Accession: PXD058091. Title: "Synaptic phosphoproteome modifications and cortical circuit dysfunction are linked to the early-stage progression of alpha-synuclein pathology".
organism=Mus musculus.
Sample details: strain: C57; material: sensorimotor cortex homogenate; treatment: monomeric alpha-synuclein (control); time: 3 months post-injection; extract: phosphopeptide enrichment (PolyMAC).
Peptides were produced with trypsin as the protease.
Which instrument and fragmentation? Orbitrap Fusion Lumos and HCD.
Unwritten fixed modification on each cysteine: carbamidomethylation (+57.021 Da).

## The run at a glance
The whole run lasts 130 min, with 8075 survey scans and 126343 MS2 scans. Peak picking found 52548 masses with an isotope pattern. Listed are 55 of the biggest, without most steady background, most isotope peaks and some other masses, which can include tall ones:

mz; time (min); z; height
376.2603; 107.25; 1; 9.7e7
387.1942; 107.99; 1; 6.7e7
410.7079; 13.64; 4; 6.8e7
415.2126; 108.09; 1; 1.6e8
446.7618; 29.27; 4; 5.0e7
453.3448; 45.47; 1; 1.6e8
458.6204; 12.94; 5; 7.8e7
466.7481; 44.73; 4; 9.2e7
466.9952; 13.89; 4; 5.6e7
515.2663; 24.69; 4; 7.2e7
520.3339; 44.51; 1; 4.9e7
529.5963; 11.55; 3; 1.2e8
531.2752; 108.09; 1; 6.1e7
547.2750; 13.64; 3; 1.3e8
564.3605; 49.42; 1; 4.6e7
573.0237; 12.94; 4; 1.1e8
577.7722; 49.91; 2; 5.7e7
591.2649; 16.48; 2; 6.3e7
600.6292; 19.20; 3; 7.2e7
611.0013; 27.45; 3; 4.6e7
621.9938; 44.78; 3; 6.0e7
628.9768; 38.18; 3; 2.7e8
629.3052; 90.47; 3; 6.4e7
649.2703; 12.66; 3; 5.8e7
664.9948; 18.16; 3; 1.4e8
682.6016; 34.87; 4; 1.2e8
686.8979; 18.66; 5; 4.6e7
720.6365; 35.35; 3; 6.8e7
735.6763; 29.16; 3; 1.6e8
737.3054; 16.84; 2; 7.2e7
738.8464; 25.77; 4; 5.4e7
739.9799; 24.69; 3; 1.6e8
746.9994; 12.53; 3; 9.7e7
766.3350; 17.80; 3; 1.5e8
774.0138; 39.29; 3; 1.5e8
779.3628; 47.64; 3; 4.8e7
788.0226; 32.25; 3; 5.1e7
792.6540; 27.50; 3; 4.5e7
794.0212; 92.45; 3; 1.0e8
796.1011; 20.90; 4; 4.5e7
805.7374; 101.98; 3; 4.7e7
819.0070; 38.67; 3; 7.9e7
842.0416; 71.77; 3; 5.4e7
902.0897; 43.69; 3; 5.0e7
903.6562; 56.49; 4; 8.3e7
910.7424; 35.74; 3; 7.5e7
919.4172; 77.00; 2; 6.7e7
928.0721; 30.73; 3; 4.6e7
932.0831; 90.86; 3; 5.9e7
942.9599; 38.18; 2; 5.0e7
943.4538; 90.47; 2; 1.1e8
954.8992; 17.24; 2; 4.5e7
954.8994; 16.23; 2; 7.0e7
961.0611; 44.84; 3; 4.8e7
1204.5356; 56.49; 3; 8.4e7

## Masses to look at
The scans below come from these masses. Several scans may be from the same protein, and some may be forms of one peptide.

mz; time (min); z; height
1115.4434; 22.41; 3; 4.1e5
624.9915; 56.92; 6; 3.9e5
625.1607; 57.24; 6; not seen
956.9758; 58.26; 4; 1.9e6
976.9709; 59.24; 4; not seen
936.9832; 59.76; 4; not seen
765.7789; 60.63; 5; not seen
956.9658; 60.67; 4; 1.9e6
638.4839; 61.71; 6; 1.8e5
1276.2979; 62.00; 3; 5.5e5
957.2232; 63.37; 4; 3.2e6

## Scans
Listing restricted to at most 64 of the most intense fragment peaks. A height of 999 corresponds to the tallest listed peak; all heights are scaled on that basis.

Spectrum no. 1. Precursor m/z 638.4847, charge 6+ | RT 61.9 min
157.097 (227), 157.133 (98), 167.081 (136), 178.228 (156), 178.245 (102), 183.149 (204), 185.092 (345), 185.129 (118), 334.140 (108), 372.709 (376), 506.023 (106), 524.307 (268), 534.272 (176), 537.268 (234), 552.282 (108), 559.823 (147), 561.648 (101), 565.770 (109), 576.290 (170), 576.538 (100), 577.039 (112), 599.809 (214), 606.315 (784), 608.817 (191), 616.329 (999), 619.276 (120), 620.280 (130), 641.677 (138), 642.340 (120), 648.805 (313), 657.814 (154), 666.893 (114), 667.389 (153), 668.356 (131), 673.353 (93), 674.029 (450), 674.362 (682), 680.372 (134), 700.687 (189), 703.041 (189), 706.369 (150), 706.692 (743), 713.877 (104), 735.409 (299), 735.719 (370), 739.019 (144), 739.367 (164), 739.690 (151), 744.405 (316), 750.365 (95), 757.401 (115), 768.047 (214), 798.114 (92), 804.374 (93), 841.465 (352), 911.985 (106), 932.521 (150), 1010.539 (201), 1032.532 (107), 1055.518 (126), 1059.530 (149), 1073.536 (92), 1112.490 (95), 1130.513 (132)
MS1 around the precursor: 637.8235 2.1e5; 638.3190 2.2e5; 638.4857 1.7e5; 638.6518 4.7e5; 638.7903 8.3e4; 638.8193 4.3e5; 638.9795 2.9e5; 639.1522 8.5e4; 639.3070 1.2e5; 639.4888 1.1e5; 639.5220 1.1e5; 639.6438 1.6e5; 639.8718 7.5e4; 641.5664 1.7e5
Ion assignments:
524.307 y10++
559.823 y11++ +A
666.893 y13++ +TL
735.409 y14++ +H
841.465 y16++ +PN[Deamidated]
768.047 y22+++
185.129 b2 +IA
1130.513 b10
565.770 b10++
657.814 b12++ +PS
911.985 y18-NH3++
1010.539 y20-H2O++
1032.532 b10-H3PO4
1112.490 b10-H2O
608.817 b12-H3PO4++
648.805 b12-H2O++
713.877 b14-H3PO4++
157.133 a2
667.389 y13++ isotope
Candidates, best first:
- IAKT[Phospho]PSPPEEPSPLPS[Phospho]PTASPN[Deamidated]HTLAPASPAPVRPR, probability 0.75
- none of these, probability 0.25
From: Amphiphysin (Amph, Q7TQF7), if the peptide is right

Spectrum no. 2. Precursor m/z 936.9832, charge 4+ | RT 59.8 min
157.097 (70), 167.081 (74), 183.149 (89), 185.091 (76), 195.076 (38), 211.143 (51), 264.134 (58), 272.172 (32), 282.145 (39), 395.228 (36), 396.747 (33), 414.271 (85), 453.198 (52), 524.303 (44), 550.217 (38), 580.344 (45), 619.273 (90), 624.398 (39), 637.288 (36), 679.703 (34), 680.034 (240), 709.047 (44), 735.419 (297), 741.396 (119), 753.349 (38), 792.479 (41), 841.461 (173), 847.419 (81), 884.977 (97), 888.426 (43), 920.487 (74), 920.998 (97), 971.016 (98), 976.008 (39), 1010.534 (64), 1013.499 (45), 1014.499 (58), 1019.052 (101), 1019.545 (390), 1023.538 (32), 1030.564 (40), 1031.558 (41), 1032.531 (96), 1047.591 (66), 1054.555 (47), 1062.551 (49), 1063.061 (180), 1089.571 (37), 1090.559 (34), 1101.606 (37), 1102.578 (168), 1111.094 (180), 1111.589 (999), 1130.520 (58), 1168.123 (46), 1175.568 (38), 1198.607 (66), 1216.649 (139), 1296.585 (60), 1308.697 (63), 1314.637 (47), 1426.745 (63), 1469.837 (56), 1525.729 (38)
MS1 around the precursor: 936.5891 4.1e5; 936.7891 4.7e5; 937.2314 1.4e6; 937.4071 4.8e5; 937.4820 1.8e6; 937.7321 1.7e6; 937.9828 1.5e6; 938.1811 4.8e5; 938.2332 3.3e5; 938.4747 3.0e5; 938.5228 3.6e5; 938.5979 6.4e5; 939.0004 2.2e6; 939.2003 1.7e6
Ion assignments:
272.172 y2 +PR
624.398 y5 +PVR
792.479 y7 +PA
396.747 y7++
1047.591 y10 +PAS
524.303 y10++
1469.837 y14
735.419 y14++
1019.052 y20++
679.703 y20+++
1062.551 y21++ +S
1111.094 y22++ +P
414.271 b4
1130.520 b10
1525.729 b30++
1030.564 y10-NH3
1101.606 y11-NH3
1010.534 y20-NH3++
1102.578 y22-NH3++
580.344 b6-H3PO4
1032.531 b10-H3PO4
1296.585 b12-H2O
1426.745 b14-H3PO4
1089.571 b22-H3PO4++
264.134 int. PSP-H2O
282.145 int. PSP
395.228 int. PSPL
453.198 int. PPEE
1031.558 y10-NH3 isotope
Candidates, best first:
- IAKTPS[Phospho]PPEEPSPLPSPTASPNHTLAPASPAPVRPR, probability 0.85
- none of these, probability 0.15
From: Amphiphysin (Amph, Q7TQF7)

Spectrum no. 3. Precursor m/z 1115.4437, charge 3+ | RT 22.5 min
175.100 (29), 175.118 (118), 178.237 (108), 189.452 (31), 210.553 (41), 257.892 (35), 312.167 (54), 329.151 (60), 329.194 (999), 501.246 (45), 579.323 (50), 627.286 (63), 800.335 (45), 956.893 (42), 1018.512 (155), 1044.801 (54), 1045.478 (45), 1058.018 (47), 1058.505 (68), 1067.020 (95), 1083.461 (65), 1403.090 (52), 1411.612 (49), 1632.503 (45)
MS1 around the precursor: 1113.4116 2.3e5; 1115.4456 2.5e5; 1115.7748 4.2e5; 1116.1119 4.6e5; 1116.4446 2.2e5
Ion assignments:
175.118 y1 +R
329.194 y3 +PG
501.246 y5 +GD
579.323 b5
312.167 y3-NH3
627.286 y7-H3PO4
Candidates, best first:
- LSLQHTQQNADGQEDGESERNS[Phospho]DGS[Phospho]GDPGR, probability 0.20
- LSLQHTQQNADGQEDGES[Phospho]ERNSDGS[Phospho]GDPGR, probability 0.15
- LSLQHT[Phospho]QQNADGQEDGESERNSDGS[Phospho]GDPGR, probability 0.15
- LS[Phospho]LQHTQQNADGQEDGESERNSDGS[Phospho]GDPGR, probability 0.05
- none of these, probability 0.45
The peaks do not settle the modification site.
From: Carboxyl-terminal PDZ ligand of neuronal nitric oxide synthase protein (Nos1ap, Q9D3A8), if the peptide is right

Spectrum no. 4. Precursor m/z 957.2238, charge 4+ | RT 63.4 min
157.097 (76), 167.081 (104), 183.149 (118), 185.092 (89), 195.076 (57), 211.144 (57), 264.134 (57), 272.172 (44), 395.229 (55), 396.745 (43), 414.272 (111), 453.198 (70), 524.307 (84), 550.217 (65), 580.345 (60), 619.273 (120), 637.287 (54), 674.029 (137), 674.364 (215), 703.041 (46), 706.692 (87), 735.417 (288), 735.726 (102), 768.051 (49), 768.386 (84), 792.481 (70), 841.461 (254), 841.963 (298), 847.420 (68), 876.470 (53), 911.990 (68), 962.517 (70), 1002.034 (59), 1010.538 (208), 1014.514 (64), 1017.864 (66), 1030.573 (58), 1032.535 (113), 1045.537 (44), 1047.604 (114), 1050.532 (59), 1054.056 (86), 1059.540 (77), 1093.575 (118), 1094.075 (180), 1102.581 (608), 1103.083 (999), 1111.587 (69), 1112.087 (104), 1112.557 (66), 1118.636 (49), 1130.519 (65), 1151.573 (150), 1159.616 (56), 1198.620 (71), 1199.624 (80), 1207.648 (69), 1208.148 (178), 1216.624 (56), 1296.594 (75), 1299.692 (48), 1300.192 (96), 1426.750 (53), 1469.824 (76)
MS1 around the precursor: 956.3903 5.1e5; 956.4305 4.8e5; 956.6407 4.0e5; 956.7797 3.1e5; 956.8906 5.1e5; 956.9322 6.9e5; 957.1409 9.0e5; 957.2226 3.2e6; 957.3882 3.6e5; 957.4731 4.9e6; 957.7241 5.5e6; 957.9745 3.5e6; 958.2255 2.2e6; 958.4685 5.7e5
Against scan 2, this peptide measures about 80.96 Da heavier. Shared peaks include that scan's b4, y2, y7, y7++, y10, y10++, y14 and y14++. Shifted by that mass, divided by the ion's charge: that scan's y20++ to 1059.540, y20+++ to 706.692.
Ion assignments:
272.172 y2 +PR
792.481 y7
396.745 y7++
1047.604 y10 +PAS
524.307 y10++
1118.636 y11 +A
1469.824 y14 +HTL
735.417 y14++
841.461 y16++ +PN[Deamidated]
1059.540 y20++
706.692 y20+++
414.272 b4
1050.532 b10
1030.573 y10-NH3
876.470 y17-NH3++
911.990 y18-NH3++
1010.538 y20-H3PO4++
580.345 b6-H2O
1032.535 b10-H2O
1216.624 b12-H2O
1426.750 b14-H2O
395.229 int. PSPL
453.198 int. PPEE
841.963 y16++ isotope
Candidates, best first:
- IAKTPSPPEEPSPLPS[Phospho]PT[Phospho]ASPN[Deamidated]HTLAPASPAPVRPR, probability 0.75
- none of these, probability 0.25
From: Amphiphysin (Amph, Q7TQF7), if the peptide is right

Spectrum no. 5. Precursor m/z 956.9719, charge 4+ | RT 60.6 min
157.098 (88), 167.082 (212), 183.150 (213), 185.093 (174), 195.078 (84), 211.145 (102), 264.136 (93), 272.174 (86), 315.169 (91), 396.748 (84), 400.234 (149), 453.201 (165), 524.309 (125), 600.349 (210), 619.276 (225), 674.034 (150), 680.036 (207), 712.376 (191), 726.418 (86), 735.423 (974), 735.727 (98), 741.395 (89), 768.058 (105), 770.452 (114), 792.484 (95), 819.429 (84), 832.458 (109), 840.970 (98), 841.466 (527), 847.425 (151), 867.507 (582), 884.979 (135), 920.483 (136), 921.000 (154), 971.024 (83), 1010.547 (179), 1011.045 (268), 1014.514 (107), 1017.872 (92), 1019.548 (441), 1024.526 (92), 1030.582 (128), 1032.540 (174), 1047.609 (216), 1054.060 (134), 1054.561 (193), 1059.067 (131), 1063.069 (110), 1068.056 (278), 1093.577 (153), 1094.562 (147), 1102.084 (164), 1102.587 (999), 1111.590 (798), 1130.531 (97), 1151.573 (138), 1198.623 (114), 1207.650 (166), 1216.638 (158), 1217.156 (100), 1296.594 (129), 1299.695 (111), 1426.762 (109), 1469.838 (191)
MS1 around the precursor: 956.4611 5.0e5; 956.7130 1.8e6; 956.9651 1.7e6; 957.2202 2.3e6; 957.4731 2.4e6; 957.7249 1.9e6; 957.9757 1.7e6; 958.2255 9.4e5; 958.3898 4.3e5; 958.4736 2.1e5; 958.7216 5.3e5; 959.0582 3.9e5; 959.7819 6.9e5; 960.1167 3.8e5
Ion assignments:
272.174 y2 +PR
792.484 y7
396.748 y7++
1047.609 y10 +PAS
524.309 y10++
1469.838 y14
735.423 y14++
840.970 y16++ +PN
1030.582 y10-NH3
726.418 y14-H2O++
832.458 y16-NH3++
1010.547 y20-NH3++
1102.084 y22-H3PO4++
1198.623 y23-H2O++
1032.540 b10-H3PO4
1296.594 b12-H2O
1426.762 b14-H3PO4
453.201 int. PPEE
1011.045 y20-NH3++ isotope
Candidates, best first:
- IAKTPS[Phospho]PPEEPSPLPS[Phospho]PTASPNHTLAPASPAPVRPR, probability 0.15
- IAKTPS[Phospho]PPEEPSPLPSPTAS[Phospho]PNHTLAPASPAPVRPR, probability 0.15
- IAKT[Phospho]PSPPEEPSPLPS[Phospho]PTASPNHTLAPASPAPVRPR, probability 0.10
- IAKT[Phospho]PSPPEEPSPLPSPTAS[Phospho]PNHTLAPASPAPVRPR, probability 0.10
- none of these, probability 0.50
The peaks do not settle the modification site.
From: Amphiphysin (Amph, Q7TQF7), if the peptide is right

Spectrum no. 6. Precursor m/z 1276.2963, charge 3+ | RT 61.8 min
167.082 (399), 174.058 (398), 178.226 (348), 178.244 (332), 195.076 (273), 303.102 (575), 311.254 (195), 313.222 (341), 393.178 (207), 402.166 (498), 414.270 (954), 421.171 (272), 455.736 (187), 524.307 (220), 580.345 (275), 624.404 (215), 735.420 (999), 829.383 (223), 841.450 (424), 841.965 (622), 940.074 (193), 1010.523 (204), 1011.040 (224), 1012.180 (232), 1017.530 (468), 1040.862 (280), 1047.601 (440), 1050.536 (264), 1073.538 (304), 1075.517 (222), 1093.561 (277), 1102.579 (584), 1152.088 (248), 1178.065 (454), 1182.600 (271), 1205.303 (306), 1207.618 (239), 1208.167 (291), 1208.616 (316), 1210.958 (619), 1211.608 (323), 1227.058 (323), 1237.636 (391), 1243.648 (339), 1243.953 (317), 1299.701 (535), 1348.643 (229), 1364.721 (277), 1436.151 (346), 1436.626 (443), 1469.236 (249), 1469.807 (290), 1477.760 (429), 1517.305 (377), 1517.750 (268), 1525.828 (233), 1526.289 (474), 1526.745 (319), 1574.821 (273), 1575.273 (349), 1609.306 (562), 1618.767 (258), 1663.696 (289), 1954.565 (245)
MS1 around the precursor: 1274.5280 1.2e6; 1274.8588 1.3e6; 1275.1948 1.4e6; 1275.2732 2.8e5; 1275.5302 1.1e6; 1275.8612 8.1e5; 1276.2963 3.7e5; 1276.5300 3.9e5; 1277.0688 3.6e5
Ion assignments:
624.404 y5
1047.601 y10
524.307 y10++
1469.807 y14
735.420 y14++
841.450 y16++ +PN[Deamidated]
313.222 b3 +IAK
414.270 b4 +T
1050.536 b10
1010.523 y20-H3PO4++
1102.579 y22-H3PO4++
1609.306 y31-H3PO4++
580.345 b6-H2O
Candidates, best first:
- IAKTPSPPEEPS[Phospho]PLPSPT[Phospho]ASPN[Deamidated]HTLAPASPAPVRPR with an M+1 precursor, probability 0.90
From: Amphiphysin (Amph, Q7TQF7)

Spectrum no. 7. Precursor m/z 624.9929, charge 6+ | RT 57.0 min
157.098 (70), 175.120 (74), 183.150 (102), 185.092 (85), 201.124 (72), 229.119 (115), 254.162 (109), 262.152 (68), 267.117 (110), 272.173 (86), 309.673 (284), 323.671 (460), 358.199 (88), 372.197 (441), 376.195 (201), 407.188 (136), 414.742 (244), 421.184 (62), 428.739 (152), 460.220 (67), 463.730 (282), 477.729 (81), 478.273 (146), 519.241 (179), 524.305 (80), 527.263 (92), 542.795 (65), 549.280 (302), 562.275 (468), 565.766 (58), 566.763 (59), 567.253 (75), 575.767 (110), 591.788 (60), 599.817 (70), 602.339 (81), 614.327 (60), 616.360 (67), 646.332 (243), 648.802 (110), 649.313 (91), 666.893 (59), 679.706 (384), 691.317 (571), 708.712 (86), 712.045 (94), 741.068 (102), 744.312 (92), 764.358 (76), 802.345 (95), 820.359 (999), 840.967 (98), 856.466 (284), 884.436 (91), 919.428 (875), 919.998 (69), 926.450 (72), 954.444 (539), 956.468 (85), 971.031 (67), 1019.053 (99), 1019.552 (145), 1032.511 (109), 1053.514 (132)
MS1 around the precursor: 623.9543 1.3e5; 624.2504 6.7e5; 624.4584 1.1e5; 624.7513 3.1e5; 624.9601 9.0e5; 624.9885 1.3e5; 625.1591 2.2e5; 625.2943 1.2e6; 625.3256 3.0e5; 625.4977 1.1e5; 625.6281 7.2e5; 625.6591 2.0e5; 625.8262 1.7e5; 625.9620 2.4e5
Ion assignments:
175.120 y1 +R
272.173 y2 +P
524.305 y10++
616.360 y12++ +LA
666.893 y13++ +T
840.967 y16++ +PNH
919.998 y18++ +AS
1019.053 y20++ +PT
679.706 y20+++
708.712 y21+++ +S
741.068 y22+++ +P
565.766 b10++
254.162 y2-H2O
648.802 b12-H2O++
1019.552 y20++ isotope
Candidates, best first:
- IAKTPS[Phospho]PPEEPSPLPSPTASPNHTLAPASPAPVRPR, probability 0.50
- IAKT[Phospho]PSPPEEPSPLPSPTASPNHTLAPASPAPVRPR, probability 0.30
- IAKTPSPPEEPS[Phospho]PLPSPTASPNHTLAPASPAPVRPR, probability 0.05
- none of these, probability 0.15
The peaks do not settle the modification site.
From: Amphiphysin (Amph, Q7TQF7)

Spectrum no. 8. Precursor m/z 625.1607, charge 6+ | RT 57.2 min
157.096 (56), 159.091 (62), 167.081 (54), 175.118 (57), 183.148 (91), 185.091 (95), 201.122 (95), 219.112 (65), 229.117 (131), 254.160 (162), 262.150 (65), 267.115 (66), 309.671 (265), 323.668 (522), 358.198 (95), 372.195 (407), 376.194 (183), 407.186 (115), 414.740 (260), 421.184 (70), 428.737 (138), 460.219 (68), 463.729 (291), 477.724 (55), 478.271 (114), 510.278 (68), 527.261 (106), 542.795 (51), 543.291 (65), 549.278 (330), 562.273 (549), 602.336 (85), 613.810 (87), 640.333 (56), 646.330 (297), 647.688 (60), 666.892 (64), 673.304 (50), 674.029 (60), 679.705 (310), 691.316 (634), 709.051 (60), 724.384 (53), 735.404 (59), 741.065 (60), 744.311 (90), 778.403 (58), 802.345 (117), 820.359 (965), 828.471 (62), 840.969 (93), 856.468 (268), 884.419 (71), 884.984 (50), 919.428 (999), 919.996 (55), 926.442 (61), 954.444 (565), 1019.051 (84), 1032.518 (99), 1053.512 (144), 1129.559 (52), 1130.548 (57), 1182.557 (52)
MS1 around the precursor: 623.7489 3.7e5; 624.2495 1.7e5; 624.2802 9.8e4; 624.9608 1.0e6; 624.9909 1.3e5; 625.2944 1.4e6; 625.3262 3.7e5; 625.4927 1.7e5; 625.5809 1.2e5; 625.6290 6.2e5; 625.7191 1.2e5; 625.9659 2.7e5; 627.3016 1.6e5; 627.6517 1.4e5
Ion assignments: -
Candidates, best first: unknown

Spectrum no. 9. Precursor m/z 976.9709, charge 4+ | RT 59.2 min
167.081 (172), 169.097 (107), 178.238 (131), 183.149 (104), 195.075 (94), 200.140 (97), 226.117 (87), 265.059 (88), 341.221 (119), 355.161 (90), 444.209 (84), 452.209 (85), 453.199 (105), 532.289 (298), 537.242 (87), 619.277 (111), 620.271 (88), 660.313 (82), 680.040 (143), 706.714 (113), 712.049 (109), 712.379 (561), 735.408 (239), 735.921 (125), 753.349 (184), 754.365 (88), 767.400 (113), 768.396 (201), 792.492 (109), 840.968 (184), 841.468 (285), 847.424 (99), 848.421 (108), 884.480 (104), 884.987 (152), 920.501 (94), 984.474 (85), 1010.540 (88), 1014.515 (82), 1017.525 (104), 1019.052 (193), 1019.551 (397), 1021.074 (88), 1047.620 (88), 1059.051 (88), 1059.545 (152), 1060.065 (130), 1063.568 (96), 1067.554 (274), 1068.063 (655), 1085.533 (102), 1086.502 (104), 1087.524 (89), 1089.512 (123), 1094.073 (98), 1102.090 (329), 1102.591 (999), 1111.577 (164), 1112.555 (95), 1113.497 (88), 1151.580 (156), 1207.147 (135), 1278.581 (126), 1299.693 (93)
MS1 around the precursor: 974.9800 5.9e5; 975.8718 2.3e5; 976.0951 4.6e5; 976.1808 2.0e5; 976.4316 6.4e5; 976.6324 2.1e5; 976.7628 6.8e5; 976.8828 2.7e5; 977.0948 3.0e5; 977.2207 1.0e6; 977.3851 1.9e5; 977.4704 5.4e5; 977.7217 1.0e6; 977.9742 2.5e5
Ion assignments:
792.492 y7
1047.620 y10 +PAS
735.408 y14++
840.968 y16++ +PN
884.480 y17++ +S
1019.052 y20++ +PTA
1017.525 y29+++
1010.540 y20-NH3++
1102.090 y22-H3PO4++
1207.147 y24-H3PO4++
660.313 b6-H3PO4
841.468 y16++ isotope
884.987 y17++ isotope
1019.551 y20++ isotope
Candidates, best first:
- IAKT[Phospho]PS[Phospho]PPEEPSPLPS[Phospho]PTASPNHTLAPASPAPVRPR, probability 0.45
- IAKT[Phospho]PSPPEEPS[Phospho]PLPS[Phospho]PTASPNHTLAPASPAPVRPR, probability 0.20
- IAKTPS[Phospho]PPEEPS[Phospho]PLPS[Phospho]PTASPNHTLAPASPAPVRPR, probability 0.20
- none of these, probability 0.15
The peaks do not settle the modification site.
From: Amphiphysin (Amph, Q7TQF7)

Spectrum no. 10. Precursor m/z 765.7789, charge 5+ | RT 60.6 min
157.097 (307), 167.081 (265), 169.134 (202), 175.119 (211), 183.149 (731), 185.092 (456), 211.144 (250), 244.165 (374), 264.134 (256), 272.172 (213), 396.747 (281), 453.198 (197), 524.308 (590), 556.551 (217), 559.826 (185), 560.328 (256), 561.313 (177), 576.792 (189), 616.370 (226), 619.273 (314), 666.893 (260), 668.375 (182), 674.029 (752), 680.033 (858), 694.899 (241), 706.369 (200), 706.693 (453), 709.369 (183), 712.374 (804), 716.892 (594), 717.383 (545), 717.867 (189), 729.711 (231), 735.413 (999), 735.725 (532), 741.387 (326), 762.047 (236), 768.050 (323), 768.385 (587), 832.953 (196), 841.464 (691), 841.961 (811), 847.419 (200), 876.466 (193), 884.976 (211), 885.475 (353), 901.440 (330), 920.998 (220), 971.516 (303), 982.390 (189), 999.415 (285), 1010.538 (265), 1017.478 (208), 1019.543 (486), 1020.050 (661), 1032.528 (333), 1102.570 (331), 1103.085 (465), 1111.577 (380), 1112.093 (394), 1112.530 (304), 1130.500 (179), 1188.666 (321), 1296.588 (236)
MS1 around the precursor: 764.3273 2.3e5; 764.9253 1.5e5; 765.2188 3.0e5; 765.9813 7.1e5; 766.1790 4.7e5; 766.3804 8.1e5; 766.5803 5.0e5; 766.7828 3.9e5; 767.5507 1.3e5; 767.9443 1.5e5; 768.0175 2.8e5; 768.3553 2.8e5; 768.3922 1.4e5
Ion assignments:
175.119 y1 +R
272.172 y2 +P
396.747 y7++
524.308 y10++ +PAS
559.826 y11++ +A
616.370 y12++ +L
666.893 y13++ +T
735.413 y14++ +H
706.369 y20+++
1102.570 y21++ +S
1130.500 b10
1032.528 b10-H3PO4
1296.588 b12-H2O
560.328 y11++ isotope
Candidates, best first:
- IAKTPS[Phospho]PPEEPSPLPSPTAS[Phospho]PNHTLAPASPAPVRPR, probability 0.30
- IAKTPS[Phospho]PPEEPSPLPS[Phospho]PTASPNHTLAPASPAPVRPR, probability 0.15
- IAKT[Phospho]PSPPEEPSPLPSPTAS[Phospho]PNHTLAPASPAPVRPR, probability 0.10
- IAKTPS[Phospho]PPEEPS[Phospho]PLPSPTASPNHTLAPASPAPVRPR, probability 0.10
- none of these, probability 0.35
The peaks do not settle the modification site.
From: Amphiphysin (Amph, Q7TQF7), if the peptide is right

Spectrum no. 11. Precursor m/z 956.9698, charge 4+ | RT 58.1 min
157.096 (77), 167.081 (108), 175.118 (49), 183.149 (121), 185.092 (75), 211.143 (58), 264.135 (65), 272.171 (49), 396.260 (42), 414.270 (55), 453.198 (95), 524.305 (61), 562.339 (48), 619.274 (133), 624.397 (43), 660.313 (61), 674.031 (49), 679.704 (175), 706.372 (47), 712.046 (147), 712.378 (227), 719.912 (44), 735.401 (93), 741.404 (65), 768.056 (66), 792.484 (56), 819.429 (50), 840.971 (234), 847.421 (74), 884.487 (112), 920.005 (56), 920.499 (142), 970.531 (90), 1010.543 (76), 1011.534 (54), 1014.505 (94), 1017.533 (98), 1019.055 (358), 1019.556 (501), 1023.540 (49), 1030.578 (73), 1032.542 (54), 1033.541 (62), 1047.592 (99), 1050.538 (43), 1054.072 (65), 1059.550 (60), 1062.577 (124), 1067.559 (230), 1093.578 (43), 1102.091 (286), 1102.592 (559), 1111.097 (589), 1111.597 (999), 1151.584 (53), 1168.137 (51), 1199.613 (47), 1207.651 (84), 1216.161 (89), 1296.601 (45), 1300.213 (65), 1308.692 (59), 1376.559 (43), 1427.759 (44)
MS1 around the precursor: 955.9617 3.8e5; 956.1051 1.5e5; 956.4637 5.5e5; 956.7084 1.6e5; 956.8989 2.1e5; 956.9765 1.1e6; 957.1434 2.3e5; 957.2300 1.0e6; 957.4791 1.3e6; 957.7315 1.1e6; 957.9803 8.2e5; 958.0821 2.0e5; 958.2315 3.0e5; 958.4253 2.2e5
Against scan 2, this peptide measures about 79.95 Da heavier. The peaks in common include scan 2's y2, y5, y7, y10, y10++, y20++, y20+++ and y22++.
Ion assignments:
175.118 y1 +R
272.171 y2 +P
624.397 y5 +PVR
792.484 y7 +PA
1047.592 y10 +PAS
524.305 y10++
840.971 y16++
884.487 y17++ +S
920.005 y18++ +A
970.531 y19++ +T
1019.055 y20++ +P
679.704 y20+++
1062.577 y21++ +S
1111.097 y22++ +P
1216.161 y24++ +PL
414.270 b4
1030.578 y10-NH3
1010.543 y20-NH3++
1054.072 y21-NH3++
1102.091 y22-H2O++
1102.592 y22-NH3++
1207.651 y24-NH3++
396.260 b4-H2O
660.313 b6-H2O
1032.542 b10-H3PO4
1296.601 b12-H3PO4
1376.559 b12-H2O
157.096 int. PS-CO
167.081 int. PS-H2O
183.149 int. PL-CO
185.092 int. PS
211.143 int. PL
453.198 int. PPEE
1019.556 y20++ isotope
1033.541 b10-H3PO4 isotope
1111.597 y22++ isotope
Candidates, best first:
- IAKTPS[Phospho]PPEEPS[Phospho]PLPSPTASPNHTLAPASPAPVRPR, probability 0.75
- IAKT[Phospho]PSPPEEPS[Phospho]PLPSPTASPNHTLAPASPAPVRPR, probability 0.10
- IAKT[Phospho]PS[Phospho]PPEEPSPLPSPTASPNHTLAPASPAPVRPR, probability 0.05
The peaks do not settle the modification site.
From: Amphiphysin (Amph, Q7TQF7)

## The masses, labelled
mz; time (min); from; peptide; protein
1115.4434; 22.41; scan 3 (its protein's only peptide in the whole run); LSLQHTQQNADGQEDGESERNS[Phospho]DGS[Phospho]GDPGR (only a guess); Nos1ap, if the peptide is right (rests on one peptide)
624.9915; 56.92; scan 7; IAKTPS[Phospho]PPEEPSPLPSPTASPNHTLAPASPAPVRPR (site uncertain); Amph
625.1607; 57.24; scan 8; no label; -
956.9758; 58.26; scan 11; IAKTPS[Phospho]PPEEPS[Phospho]PLPSPTASPNHTLAPASPAPVRPR (site uncertain); Amph
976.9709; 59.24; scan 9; IAKT[Phospho]PS[Phospho]PPEEPSPLPS[Phospho]PTASPNHTLAPASPAPVRPR (site uncertain); Amph
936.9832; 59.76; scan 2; IAKTPS[Phospho]PPEEPSPLPSPTASPNHTLAPASPAPVRPR; Amph
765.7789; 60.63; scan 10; IAKTPS[Phospho]PPEEPSPLPSPTAS[Phospho]PNHTLAPASPAPVRPR (only a guess); Amph, if the peptide is right
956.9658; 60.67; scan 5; IAKTPS[Phospho]PPEEPSPLPS[Phospho]PTASPNHTLAPASPAPVRPR (only a guess); Amph, if the peptide is right
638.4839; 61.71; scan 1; IAKT[Phospho]PSPPEEPSPLPS[Phospho]PTASPN[Deamidated]HTLAPASPAPVRPR (uncertain); Amph, if the peptide is right
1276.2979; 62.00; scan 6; IAKTPSPPEEPS[Phospho]PLPSPT[Phospho]ASPN[Deamidated]HTLAPASPAPVRPR with an M+1 precursor; Amph
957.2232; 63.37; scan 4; IAKTPSPPEEPSPLPS[Phospho]PT[Phospho]ASPN[Deamidated]HTLAPASPAPVRPR (uncertain); Amph, if the peptide is right